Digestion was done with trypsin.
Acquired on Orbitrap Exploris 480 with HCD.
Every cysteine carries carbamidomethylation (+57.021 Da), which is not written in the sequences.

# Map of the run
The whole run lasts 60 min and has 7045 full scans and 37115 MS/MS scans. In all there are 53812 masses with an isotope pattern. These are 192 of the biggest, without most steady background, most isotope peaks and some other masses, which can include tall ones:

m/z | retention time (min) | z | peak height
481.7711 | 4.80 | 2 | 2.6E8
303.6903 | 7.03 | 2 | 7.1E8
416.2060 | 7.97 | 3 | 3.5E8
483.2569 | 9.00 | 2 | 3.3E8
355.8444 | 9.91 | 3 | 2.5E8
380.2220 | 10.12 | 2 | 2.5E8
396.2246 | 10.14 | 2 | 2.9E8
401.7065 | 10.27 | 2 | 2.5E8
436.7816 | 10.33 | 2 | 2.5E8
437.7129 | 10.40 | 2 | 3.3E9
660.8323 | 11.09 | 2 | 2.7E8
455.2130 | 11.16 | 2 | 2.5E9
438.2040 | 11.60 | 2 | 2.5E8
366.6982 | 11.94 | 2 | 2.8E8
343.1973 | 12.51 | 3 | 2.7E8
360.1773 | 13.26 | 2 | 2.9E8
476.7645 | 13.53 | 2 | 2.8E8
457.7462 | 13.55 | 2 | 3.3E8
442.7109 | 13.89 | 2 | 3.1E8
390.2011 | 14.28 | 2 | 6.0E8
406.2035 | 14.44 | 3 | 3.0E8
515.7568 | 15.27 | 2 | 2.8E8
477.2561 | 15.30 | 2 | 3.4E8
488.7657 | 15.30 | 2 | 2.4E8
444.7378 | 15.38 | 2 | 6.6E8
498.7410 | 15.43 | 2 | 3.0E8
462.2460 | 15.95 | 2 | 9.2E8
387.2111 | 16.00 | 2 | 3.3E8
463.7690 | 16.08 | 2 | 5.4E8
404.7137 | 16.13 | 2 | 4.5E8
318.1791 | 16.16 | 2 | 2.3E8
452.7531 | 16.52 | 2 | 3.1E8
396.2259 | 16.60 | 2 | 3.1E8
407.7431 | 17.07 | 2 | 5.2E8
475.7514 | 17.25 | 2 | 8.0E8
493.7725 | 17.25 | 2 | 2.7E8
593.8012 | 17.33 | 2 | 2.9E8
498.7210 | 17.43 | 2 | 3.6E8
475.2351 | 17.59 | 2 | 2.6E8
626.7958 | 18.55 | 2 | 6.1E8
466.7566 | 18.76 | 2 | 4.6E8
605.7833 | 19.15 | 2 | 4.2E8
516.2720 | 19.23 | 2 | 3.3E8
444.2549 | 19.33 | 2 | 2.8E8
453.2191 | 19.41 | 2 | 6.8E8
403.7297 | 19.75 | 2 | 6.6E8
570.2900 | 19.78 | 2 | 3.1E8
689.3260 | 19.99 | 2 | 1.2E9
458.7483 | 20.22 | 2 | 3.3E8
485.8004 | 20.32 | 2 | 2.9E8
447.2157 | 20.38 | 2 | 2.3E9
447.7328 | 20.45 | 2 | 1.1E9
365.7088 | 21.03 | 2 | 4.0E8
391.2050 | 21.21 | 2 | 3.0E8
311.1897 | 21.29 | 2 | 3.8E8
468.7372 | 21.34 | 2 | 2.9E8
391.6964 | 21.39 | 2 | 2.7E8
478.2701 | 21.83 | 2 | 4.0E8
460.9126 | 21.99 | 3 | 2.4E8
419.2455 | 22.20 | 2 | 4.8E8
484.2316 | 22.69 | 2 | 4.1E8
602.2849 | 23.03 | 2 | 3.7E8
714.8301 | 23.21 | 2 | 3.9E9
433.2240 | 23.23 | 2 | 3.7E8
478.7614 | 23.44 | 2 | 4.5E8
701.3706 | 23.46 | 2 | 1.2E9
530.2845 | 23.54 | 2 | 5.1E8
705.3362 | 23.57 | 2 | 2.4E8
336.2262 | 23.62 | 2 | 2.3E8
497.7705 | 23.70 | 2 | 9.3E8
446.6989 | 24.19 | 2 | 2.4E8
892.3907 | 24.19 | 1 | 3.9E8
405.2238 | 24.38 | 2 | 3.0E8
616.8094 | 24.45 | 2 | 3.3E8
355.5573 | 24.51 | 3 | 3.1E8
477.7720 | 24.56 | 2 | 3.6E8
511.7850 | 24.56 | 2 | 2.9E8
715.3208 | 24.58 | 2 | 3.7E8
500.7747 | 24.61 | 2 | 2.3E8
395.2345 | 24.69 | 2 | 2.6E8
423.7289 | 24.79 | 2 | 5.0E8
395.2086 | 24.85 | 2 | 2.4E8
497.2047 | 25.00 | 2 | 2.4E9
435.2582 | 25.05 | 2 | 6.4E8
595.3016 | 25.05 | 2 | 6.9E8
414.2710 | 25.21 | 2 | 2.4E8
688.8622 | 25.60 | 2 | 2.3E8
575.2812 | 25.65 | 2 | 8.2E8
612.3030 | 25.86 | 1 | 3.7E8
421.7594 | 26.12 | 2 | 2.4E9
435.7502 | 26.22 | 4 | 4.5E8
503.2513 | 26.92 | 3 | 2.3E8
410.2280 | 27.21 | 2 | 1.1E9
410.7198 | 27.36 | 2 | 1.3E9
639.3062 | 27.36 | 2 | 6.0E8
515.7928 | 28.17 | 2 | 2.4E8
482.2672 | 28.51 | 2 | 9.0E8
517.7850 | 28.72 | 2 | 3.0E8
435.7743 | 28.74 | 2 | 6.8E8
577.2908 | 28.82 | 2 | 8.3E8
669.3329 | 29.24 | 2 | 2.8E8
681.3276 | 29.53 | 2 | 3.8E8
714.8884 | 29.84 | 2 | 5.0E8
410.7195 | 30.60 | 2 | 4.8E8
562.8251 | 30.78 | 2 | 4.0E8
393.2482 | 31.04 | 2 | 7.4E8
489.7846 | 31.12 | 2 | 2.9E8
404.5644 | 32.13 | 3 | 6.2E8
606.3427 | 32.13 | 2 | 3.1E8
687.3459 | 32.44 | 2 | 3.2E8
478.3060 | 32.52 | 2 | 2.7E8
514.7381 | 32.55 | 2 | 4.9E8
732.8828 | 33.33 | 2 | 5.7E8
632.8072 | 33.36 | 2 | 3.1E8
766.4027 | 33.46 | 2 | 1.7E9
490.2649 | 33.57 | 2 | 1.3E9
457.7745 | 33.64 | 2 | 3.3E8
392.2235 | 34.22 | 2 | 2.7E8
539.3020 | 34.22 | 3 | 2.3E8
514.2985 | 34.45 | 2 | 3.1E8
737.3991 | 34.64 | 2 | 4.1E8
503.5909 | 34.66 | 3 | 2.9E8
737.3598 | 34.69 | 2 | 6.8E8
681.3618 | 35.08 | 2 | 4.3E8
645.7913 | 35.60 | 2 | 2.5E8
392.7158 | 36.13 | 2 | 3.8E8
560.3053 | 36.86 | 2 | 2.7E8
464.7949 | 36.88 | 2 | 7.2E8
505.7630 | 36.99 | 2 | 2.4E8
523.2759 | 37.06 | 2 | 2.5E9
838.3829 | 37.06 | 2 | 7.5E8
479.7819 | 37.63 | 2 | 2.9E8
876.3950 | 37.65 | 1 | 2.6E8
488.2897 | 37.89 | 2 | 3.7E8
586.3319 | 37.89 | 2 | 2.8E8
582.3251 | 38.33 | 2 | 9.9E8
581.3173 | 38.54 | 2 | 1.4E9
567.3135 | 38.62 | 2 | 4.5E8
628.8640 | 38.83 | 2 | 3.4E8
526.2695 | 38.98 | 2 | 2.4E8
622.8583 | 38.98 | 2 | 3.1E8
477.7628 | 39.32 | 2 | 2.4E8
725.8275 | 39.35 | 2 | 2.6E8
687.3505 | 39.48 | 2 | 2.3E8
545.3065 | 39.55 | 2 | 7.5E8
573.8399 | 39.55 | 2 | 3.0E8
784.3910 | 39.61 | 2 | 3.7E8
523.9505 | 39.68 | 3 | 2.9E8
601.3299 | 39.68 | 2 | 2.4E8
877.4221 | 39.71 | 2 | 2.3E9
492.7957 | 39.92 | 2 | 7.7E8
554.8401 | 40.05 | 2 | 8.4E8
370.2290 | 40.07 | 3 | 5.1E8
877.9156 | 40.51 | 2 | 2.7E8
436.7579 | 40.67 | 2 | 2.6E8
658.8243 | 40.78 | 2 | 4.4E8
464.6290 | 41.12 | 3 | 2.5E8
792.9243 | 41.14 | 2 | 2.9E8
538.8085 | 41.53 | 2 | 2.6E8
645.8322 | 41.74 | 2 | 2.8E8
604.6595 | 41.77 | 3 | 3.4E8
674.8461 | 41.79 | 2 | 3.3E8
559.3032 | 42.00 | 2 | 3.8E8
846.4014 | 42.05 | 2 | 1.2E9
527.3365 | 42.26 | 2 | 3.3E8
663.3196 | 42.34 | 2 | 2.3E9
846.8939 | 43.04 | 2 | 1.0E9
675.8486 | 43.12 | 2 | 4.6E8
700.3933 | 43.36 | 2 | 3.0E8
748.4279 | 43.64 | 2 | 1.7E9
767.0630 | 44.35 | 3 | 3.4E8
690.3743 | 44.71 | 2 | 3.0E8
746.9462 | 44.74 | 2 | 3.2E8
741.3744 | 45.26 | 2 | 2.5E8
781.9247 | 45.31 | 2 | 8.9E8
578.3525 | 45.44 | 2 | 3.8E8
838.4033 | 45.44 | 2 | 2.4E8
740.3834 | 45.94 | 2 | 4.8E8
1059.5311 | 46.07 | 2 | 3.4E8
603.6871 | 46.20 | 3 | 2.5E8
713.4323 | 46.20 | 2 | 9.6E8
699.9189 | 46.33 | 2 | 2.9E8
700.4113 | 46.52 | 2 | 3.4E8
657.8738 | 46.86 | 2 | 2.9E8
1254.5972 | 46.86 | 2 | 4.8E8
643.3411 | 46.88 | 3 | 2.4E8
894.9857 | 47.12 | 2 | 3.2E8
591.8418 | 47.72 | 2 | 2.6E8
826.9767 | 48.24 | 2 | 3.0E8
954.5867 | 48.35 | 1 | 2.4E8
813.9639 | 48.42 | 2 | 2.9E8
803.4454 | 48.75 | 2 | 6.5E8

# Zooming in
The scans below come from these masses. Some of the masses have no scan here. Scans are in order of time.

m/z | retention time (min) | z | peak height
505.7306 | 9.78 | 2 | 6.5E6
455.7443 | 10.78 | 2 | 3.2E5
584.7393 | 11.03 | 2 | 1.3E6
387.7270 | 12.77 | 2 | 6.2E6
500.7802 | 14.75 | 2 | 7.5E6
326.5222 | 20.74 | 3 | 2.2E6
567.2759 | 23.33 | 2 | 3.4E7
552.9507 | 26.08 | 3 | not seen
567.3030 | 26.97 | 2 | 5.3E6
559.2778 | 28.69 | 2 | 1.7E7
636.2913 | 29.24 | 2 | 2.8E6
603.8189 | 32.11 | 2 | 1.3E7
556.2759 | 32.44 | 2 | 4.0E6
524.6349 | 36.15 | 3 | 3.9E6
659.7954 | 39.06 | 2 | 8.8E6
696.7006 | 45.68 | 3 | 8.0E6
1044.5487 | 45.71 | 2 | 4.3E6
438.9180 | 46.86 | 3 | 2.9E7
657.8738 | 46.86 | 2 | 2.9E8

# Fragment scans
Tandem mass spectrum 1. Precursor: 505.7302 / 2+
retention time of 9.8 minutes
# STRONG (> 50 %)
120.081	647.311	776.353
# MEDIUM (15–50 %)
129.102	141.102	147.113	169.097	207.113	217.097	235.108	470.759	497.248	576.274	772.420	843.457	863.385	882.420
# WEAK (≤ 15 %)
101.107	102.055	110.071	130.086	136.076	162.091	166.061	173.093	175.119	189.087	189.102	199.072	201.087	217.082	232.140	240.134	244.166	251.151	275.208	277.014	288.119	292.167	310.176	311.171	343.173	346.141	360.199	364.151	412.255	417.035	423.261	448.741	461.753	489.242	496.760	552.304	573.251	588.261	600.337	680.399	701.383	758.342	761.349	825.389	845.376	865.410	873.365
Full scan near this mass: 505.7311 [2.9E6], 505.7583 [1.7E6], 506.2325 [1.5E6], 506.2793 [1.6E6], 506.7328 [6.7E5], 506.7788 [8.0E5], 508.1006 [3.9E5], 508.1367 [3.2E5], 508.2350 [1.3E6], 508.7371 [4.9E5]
Peptide matches:
#1 FSEASEQGR	99%
Ions assigned:
120.081: imm F
647.311: y6
776.353: y7
863.385: y8
576.274: y5
207.113: a2
235.108: b2
217.097: b2-H2O
360.199: y3
346.141: b3-H2O
102.055: imm E
217.082: int. SE
489.242: y4
845.376: y8-H2O
758.342: y7-H2O
232.140: y2
175.119: y1
199.072: int. SE-H2O
288.119: int. SEA
189.087: int. SE-CO
364.151: b3
343.173: y3-NH3
173.093: int. EA-CO
201.087: int. EA
Likely interfering peptide: APAATSTPAPK, charge 2, m/z 506.28; its peaks: y1 147.113, b2 169.097, b3 240.134, y2 244.166, b4 311.171, y4 412.255, y6 600.337, y7 701.383, y8 772.420, y9 843.457

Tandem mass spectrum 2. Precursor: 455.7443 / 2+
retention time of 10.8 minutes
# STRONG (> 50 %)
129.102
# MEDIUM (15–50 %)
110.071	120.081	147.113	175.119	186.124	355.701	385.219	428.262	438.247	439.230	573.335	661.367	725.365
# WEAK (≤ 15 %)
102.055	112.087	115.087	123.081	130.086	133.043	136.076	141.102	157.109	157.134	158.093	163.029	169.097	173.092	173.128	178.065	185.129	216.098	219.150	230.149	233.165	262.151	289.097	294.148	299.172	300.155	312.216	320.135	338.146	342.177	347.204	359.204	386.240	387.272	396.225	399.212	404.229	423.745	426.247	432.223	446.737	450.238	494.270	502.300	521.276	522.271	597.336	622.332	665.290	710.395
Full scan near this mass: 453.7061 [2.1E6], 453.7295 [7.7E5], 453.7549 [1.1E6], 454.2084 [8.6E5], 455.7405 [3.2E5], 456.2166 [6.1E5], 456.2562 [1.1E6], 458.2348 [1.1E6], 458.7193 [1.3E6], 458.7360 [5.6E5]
Peptide matches:
#1 GKGFAGVM(+15.99)K	99%
Ions assigned:
129.102: y1-H2O
120.081: imm F
725.365: y7
661.367: y7-CH4SO
147.113: y1
186.124: b2
130.086: y1-NH3
446.737: precursor-H2O++
521.276: y5
294.148: y2
423.745: precursor-CH4SO++
169.097: b2-NH3
230.149: y2-CH4SO
450.238: y4
386.240: y4-CH4SO
404.229: int. KGFA

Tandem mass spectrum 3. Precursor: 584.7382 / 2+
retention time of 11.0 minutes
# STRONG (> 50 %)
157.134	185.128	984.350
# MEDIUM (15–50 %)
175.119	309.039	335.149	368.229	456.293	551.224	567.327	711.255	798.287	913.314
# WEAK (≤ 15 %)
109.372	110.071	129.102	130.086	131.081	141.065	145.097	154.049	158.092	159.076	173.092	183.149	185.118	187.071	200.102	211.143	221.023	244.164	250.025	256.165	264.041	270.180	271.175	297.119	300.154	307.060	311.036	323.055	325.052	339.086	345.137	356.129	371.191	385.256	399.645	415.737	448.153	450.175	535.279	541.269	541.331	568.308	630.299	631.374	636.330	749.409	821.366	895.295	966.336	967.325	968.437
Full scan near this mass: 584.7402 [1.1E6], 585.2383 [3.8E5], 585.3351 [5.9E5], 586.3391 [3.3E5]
Peptide matches:
#1 ALADSCTDCR	99%
Ions assigned:
157.134: a2
984.350: y8
185.128: b2
913.314: y7
798.287: y6
175.119: y1
335.149: y2
711.255: y5
551.224: y4
159.076: int. AD-CO
256.165: b3
966.336: y8-H2O
450.175: y3
187.071: int. AD
371.191: b4
967.325: y8-NH3
300.154: int. LAD
895.295: y7-H2O
448.153: y7-H2O++
399.645: y6++
356.129: y5++
158.092: y1-NH3

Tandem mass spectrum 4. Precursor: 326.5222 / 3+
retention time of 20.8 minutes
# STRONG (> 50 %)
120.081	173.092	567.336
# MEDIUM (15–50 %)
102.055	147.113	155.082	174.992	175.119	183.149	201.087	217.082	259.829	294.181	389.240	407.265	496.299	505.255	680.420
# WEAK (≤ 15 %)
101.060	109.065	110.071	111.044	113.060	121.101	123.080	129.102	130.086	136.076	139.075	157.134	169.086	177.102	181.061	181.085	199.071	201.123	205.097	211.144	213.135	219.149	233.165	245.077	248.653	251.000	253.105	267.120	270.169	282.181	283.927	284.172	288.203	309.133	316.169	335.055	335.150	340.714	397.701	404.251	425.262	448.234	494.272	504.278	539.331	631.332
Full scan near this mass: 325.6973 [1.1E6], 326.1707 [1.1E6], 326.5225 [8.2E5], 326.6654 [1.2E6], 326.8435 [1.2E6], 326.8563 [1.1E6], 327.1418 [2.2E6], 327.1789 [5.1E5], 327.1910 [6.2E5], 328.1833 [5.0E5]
Peptide matches:
#1 AEPLAAHLR	99%
Ions assigned:
567.336: y5
173.092: a2
102.055: imm E
680.420: y6
259.829: y7+++
201.087: b2
175.119: y1
389.240: y7++
496.299: y4
284.172: y5++
340.714: y6++
425.262: y3
110.071: imm H
288.203: y2
282.181: int. PLA
213.135: y3++
248.653: y4++

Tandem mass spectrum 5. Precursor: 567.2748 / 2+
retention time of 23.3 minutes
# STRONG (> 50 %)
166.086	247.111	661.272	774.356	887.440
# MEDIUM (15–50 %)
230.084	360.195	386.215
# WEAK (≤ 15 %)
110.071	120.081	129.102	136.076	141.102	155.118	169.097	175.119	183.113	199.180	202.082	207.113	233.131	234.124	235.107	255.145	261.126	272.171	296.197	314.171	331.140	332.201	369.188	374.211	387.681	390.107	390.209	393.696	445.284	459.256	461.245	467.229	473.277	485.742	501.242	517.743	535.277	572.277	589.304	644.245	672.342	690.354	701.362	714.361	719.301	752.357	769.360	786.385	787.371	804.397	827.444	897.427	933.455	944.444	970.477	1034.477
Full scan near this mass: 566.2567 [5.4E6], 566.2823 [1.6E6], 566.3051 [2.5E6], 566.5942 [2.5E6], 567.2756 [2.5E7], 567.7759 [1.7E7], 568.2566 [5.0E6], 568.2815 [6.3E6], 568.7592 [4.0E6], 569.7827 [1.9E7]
Peptide matches:
#1 VM(+15.99)IICDNPR	99%
Ions assigned:
887.440: y7
247.111: b2
774.356: y6
661.272: y5
360.195: b3
386.215: y3
535.277: precursor-CH4SO++
233.131: int. M(+15.99)I-CO
183.113: b2-CH4SO
501.242: y4
272.171: y2
485.742: y8-CH4SO++
517.743: y8++
175.119: y1
261.126: int. M(+15.99)I
970.477: y8-CH4SO
255.145: y2-NH3
1034.477: y8
374.211: int. M(+15.99)II
331.140: y5++
387.681: y6++
296.197: b3-CH4SO
445.284: a4
369.188: y3-NH3
644.245: y5-NH3
332.201: a3
390.107: int. CDN
473.277: b4

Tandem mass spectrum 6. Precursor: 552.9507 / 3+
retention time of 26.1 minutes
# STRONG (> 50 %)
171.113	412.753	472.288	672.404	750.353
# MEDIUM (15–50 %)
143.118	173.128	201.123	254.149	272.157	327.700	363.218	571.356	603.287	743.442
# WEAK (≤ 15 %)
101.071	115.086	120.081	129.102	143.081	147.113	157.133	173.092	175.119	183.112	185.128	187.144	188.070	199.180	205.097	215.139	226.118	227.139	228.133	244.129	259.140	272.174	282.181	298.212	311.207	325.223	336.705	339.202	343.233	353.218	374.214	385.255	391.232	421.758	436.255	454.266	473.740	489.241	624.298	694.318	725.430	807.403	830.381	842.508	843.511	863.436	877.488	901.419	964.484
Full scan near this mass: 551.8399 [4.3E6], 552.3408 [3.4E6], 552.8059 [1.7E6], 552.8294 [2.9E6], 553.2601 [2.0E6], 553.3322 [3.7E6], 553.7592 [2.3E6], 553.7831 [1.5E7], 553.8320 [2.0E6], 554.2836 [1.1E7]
Peptide matches: unidentified

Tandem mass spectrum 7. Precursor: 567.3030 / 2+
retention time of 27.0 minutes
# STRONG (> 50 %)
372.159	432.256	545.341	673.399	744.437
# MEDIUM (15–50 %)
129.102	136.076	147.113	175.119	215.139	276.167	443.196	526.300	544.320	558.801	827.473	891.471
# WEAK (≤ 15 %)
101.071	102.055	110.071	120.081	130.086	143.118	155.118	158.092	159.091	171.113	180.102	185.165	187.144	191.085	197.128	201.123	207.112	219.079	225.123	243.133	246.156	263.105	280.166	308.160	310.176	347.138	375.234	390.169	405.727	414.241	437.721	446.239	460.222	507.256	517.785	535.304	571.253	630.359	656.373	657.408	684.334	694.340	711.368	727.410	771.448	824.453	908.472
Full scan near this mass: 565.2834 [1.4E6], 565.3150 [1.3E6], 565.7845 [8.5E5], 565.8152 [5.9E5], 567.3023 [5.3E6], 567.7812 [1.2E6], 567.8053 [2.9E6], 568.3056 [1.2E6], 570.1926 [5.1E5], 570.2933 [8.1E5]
Peptide matches:
#1 ELM(+15.99)AQLGVTR	99%
Ions assigned:
372.159: b3-H2O
744.437: y7
432.256: y4
545.341: y5
673.399: y6
215.139: a2
891.471: y8
175.119: y1
276.167: y2
827.473: y8-CH4SO
443.196: b4-H2O
414.241: y8-CH4SO++
446.239: y8++
347.138: int. M(+15.99)AQ
390.169: b3
656.373: y6-NH3
460.222: int. LM(+15.99)AQ
243.133: b2
571.253: b5-H2O
535.304: precursor-CH4SO++
727.410: y7-NH3
101.071: imm Q
201.123: int. VT
375.234: y3
219.079: int. M(+15.99)A
143.118: int. LG-CO
191.085: int. M(+15.99)A-CO
225.123: b2-H2O
102.055: a1
684.334: b6-H2O
171.113: int. LG
158.092: y1-NH3

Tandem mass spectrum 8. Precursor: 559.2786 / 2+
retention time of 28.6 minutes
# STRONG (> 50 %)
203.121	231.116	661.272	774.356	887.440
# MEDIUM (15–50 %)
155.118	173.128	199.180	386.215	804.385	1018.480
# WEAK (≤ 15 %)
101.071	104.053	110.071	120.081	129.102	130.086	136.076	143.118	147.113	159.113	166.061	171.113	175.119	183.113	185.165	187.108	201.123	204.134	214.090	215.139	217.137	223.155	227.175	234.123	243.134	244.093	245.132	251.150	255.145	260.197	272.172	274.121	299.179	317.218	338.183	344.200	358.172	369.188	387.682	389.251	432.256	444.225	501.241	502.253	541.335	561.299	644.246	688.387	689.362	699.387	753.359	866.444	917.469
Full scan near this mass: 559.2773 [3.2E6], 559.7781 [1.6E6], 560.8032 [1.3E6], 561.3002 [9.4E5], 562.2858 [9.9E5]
Relative to scan 5, the neutral mass is about 15.99 Da lighter. Shared peaks include scan 5's y1, y2, y3, y4, y5, y6, y6++ and y7. Shifted by that mass: that scan's b2 to 231.116, b3 to 344.200, y8 to 1018.480.
Peptide matches:
#1 VMIICDNPR	99%
Ions assigned:
774.356: y6
887.440: y7
661.272: y5
203.121: a2
231.116: b2
199.180: int. II-CO
386.215: y3
1018.480: y8
344.200: b3
501.241: y4
217.137: int. MI-CO
272.172: y2
175.119: y1
227.175: int. II
387.682: y6++
245.132: int. MI
104.053: imm M
255.145: y2-NH3
444.225: y7++
644.246: y5-NH3
274.121: int. IC
369.188: y3-NH3

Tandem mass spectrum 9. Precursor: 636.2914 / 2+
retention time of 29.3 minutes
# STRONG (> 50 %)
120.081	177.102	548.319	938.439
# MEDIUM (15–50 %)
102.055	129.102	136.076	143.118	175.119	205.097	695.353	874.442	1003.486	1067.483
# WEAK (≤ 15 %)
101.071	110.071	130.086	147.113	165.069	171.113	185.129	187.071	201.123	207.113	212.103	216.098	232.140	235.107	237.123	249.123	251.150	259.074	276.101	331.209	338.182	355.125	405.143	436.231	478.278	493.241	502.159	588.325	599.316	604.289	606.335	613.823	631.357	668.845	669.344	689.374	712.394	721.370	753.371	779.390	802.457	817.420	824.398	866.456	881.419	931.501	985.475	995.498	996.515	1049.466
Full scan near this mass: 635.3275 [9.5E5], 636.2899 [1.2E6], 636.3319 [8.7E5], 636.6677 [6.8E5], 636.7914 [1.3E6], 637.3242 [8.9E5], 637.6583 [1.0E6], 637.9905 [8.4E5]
Peptide matches:
#1 GFEGGQ(+0.98)M(+15.99)PLYR	99%
Ions assigned:
177.102: a2
120.081: imm F
548.319: y4
938.439: y8
205.097: b2
874.442: y8-CH4SO
175.119: y1
1067.483: y9
1003.486: y9-CH4SO
695.353: y5
136.076: imm Y
102.055: imm E
881.419: y7
338.182: y2
817.420: y7-CH4SO
187.071: int. EG
631.357: y5-CH4SO
1049.466: y9-H2O
604.289: precursor-CH4SO++
824.398: y6

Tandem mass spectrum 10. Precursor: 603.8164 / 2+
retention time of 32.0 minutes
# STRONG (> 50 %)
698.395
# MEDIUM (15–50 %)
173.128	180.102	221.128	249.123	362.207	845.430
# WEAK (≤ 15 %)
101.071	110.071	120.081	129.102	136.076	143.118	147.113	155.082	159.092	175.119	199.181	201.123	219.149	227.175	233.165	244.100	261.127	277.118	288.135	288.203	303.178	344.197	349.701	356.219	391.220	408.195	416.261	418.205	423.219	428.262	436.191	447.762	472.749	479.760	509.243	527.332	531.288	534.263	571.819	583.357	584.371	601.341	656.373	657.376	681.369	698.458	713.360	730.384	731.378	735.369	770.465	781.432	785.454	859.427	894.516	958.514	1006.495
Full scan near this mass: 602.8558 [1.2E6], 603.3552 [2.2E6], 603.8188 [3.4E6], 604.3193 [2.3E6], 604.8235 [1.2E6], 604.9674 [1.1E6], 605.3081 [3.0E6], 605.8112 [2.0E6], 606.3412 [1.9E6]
Peptide matches:
#1 TFIM(+15.99)PGQQLR	99%
Ions assigned:
698.395: y6
249.123: b2
221.128: a2
845.430: y7
362.207: b3
781.432: y7-CH4SO
958.514: y8
120.081: imm F
571.819: precursor-CH4SO++
894.516: y8-CH4SO
175.119: y1
261.127: int. IM(+15.99)
423.219: y7++
509.243: b4
349.701: y6++
601.341: y5
101.071: imm Q
391.220: y7-CH4SO++
288.203: y2
681.369: y6-NH3
344.197: b3-H2O
479.760: y8++
155.082: int. PG
447.762: y8-CH4SO++
408.195: int. FIM(+15.99)
416.261: y3

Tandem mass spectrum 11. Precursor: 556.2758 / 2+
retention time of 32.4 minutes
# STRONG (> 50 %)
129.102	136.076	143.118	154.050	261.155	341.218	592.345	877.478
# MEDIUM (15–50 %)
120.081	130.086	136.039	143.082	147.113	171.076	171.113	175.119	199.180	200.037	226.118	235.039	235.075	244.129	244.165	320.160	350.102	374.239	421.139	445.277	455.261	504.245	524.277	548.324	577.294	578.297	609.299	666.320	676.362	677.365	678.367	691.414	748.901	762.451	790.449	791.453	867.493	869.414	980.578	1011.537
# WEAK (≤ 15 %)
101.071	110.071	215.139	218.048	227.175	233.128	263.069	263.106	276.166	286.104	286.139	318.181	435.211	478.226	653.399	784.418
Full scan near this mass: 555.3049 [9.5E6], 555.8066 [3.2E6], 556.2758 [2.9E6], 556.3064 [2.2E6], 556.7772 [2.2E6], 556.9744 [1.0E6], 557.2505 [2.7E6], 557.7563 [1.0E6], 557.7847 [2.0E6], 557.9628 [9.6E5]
Peptide matches:
#1 SM(+15.99)DAVFALNK	99%
Ions assigned:
877.478: y8
129.102: y1-H2O
592.345: y5
261.155: y2
235.075: b2
350.102: b3
691.414: y6
171.076: b2-CH4SO
147.113: y1
445.277: y4
120.081: imm F
762.451: y7
524.277: precursor-CH4SO++
374.239: y3
421.139: b4
504.245: y9-NH3++
244.129: y2-NH3
130.086: y1-NH3
286.104: b3-CH4SO
286.139: int. DAV
318.181: int. AVF
Likely interfering peptide: VATDDGKLDVVVNPPK, charge 3, m/z 556.31; its peaks: b2 171.113, y2 244.165, y3 341.218, y4 455.261, y6 653.399, y8 867.493, y9 980.578

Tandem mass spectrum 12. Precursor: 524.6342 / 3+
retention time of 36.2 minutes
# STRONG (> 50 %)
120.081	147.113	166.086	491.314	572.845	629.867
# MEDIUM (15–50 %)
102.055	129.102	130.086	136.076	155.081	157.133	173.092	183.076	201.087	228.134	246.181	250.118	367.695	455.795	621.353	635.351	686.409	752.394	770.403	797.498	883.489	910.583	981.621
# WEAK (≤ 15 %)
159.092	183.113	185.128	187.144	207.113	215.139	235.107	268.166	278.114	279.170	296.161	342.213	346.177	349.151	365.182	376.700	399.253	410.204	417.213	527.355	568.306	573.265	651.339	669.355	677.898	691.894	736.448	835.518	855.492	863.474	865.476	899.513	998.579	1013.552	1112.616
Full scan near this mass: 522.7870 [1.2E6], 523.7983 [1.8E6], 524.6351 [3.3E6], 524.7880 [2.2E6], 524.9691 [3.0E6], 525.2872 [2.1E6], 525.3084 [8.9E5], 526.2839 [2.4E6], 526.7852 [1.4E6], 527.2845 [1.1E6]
Peptide matches:
#1 EALNYAINRPALVK	99%
Ions assigned:
572.845: y10++
629.867: y11++
147.113: y1
491.314: y9++
173.092: a2
129.102: y1-H2O
621.353: y11-NH3++
228.134: int. LN
157.133: int. AL-CO
455.795: y8++
130.086: y1-NH3
136.076: imm Y
201.087: b2
981.621: y9
686.409: y12++
250.118: int. NY-CO
102.055: a1
183.076: b2-H2O
797.498: y7
246.181: y2
910.583: y8
185.128: int. AL
399.253: y7++
278.114: int. NY
296.161: b3-H2O
349.151: int. NYA
410.204: b4-H2O
677.898: y12-NH3++
573.265: b5-H2O
235.107: int. YA
207.113: int. YA-CO
527.355: y5

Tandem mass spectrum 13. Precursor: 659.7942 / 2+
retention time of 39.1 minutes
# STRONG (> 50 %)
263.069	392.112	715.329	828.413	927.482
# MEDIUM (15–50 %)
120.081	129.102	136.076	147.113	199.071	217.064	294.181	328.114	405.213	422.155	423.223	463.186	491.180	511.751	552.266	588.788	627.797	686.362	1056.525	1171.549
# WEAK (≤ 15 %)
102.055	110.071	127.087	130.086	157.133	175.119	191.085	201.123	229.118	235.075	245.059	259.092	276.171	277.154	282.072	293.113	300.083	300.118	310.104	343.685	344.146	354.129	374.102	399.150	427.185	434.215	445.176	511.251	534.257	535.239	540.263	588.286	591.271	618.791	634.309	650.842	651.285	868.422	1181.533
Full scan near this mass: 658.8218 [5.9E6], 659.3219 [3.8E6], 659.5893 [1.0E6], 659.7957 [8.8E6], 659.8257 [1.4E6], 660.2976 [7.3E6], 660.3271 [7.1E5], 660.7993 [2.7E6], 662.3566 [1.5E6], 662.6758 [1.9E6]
Peptide matches:
#1 M(+15.99)DEVIYEEFK	99%
Ions assigned:
828.413: y6
715.329: y5
263.069: b2
392.112: b3
927.482: y7
294.181: y2
491.180: b4
147.113: y1
328.114: b3-CH4SO
120.081: imm F
1056.525: y8
552.266: y4
129.102: y1-H2O
199.071: b2-CH4SO
423.223: y3
136.076: imm Y
627.797: precursor-CH4SO++
1171.549: y9
405.213: y3-H2O
422.155: int. YEE
463.186: a4
427.185: b4-CH4SO
102.055: imm E
130.086: y1-NH3
293.113: int. YE
534.257: y4-H2O
245.059: b2-H2O
535.239: y4-NH3
229.118: int. EV
540.263: b5-CH4SO
651.285: precursor-NH3++
259.092: int. EE
277.154: y2-NH3
201.123: int. EV-CO
374.102: b3-H2O
344.146: int. DEV
235.075: a2
276.171: y2-H2O

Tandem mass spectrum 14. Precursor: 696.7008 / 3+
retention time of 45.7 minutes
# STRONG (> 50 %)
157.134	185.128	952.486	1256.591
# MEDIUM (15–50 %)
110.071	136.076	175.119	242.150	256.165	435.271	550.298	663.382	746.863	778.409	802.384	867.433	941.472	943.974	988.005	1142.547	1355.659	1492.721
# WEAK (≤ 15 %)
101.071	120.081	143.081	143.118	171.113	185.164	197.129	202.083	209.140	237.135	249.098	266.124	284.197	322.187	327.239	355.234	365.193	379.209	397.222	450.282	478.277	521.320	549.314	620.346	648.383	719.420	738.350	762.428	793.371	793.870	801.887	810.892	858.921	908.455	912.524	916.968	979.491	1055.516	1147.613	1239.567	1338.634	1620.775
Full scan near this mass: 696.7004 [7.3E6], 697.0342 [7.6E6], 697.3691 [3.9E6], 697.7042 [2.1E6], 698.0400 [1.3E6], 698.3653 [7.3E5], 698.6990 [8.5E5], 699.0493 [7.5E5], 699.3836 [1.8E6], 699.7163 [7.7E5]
Peptide matches:
#1 IAAVLQHVNSNYDIDLFR	99%
Ions assigned:
185.128: b2
157.134: a2
1256.591: y10
952.486: y16++
256.165: b3
746.863: y12++
778.409: y6
988.005: y17++
663.382: y5
1355.659: y11
435.271: y3
550.298: y4
242.150: int. LQ
802.384: y13-NH3++
867.433: y14++
136.076: imm Y
941.472: y7
175.119: y1
110.071: imm H
1142.547: y9
1492.721: y12
943.974: y16-NH3++
916.968: y15++
143.118: int. AV-CO
327.239: a4
355.234: b4
979.491: y17-NH3++
801.887: y13-H2O++
379.209: int. LQH
1055.516: y8
171.113: int. AV
237.135: int. HV
478.277: int. VLQH
1239.567: y10-NH3
858.921: y14-NH3++
284.197: int. AVL
810.892: y13++
738.350: y12-NH3++
322.187: y2
120.081: imm F
1338.634: y11-NH3
209.140: int. HV-CO
101.071: imm Q
908.455: y15-NH3++
143.081: int. AA
266.124: int. QH
365.193: int. QHV
1147.613: b11
1620.775: y13
202.083: int. NS

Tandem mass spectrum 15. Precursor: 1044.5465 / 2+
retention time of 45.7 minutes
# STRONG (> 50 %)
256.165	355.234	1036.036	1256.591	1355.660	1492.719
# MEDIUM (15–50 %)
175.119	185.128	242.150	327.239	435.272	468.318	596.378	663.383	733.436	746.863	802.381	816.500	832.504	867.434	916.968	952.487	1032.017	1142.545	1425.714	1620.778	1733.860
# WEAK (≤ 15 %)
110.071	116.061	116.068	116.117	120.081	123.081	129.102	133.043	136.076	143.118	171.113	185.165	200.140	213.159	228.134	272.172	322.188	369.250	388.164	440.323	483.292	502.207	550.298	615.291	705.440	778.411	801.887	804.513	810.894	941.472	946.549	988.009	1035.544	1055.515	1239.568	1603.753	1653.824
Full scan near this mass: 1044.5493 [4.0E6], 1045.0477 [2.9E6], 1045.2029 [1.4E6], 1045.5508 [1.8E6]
Same neutral mass as scan 14, in a different charge state and at about the same time. Recurring here: that scan's y12, y12++, y13, y13++, y14++, y15++, y16++ and y17++.
Peptide matches:
#1 IAAVLQHVNSNYDIDLFR	99%
Ions assigned:
1256.591: y10
1492.719: y12
1355.660: y11
355.234: b4
1036.036: precursor-NH3++
256.165: b3
733.436: b7
435.272: y3
746.863: y12++
832.504: b8
663.383: y5
1620.778: y13
867.434: y14++
327.239: a4
175.119: y1
1142.545: y9
242.150: int. LQ
952.487: y16++
916.968: y15++
185.128: b2
468.318: b5
802.381: y13-NH3++
1425.714: b13
1733.860: y14
596.378: b6
550.298: y4
705.440: a7
1035.544: precursor-H2O++
1055.515: y8
1603.753: y13-NH3
110.071: imm H
801.887: y13-H2O++
778.411: y6
810.894: y13++
120.081: imm F
941.472: y7
946.549: b9
988.009: y17++
1239.568: y10-NH3
440.323: a5
1653.824: b15
322.188: y2
143.118: int. AV-CO
136.076: imm Y
185.165: int. VL-CO
213.159: int. VL
804.513: a8
171.113: int. AV

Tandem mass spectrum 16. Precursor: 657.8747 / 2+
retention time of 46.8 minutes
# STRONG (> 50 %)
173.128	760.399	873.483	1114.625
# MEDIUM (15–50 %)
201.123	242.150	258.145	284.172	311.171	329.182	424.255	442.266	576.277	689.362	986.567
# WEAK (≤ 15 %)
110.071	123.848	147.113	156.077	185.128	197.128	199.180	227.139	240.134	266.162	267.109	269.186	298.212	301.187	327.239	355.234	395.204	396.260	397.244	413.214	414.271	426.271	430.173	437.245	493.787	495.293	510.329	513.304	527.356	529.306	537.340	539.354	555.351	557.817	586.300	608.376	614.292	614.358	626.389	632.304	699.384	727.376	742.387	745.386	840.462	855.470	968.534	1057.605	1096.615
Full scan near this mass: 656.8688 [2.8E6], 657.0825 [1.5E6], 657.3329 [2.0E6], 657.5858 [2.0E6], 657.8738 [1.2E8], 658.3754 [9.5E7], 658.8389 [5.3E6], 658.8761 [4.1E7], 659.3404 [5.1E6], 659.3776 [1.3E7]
Peptide matches:
#1 SLGALIALYEHK	99%
Ions assigned:
173.128: a2
760.399: y6
873.483: y7
1114.625: y10
258.145: b3
329.182: b4
986.567: y8
201.123: b2
284.172: y2
689.362: y5
442.266: b5
576.277: y4
242.150: int. LGA
311.171: b4-H2O
424.255: b5-H2O
301.187: a4
414.271: a5
557.817: y10++
413.214: y3
266.162: y2-H2O
1057.605: y9
355.234: int. LGAL
147.113: y1
742.387: y6-H2O
110.071: imm H
395.204: y3-H2O
537.340: b6-H2O
855.470: y7-H2O
185.128: int. AL
555.351: b6
493.787: y8++
267.109: int. EH
437.245: y7++
1096.615: y10-H2O
430.173: int. YEH
626.389: b7
240.134: b3-H2O
527.356: a6
614.358: y11++
608.376: b7-H2O
298.212: int. ALI
529.306: y9++

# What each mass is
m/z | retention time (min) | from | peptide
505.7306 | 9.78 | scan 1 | FSEASEQGR
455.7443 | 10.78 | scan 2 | GKGFAGVM(+15.99)K
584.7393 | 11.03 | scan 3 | ALADSCTDCR
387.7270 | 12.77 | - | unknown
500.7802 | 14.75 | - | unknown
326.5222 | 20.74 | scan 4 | AEPLAAHLR
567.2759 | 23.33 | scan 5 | VM(+15.99)IICDNPR
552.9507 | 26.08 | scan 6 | unknown
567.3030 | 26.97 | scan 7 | ELM(+15.99)AQLGVTR
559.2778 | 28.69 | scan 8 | VMIICDNPR
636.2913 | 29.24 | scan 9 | GFEGGQ(+0.98)M(+15.99)PLYR
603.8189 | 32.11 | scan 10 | TFIM(+15.99)PGQQLR
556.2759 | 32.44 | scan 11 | SM(+15.99)DAVFALNK
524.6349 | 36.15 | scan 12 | EALNYAINRPALVK
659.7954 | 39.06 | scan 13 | M(+15.99)DEVIYEEFK
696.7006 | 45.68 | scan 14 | IAAVLQHVNSNYDIDLFR
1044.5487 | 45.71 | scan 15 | IAAVLQHVNSNYDIDLFR
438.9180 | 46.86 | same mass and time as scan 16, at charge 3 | SLGALIALYEHK
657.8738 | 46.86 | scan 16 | SLGALIALYEHK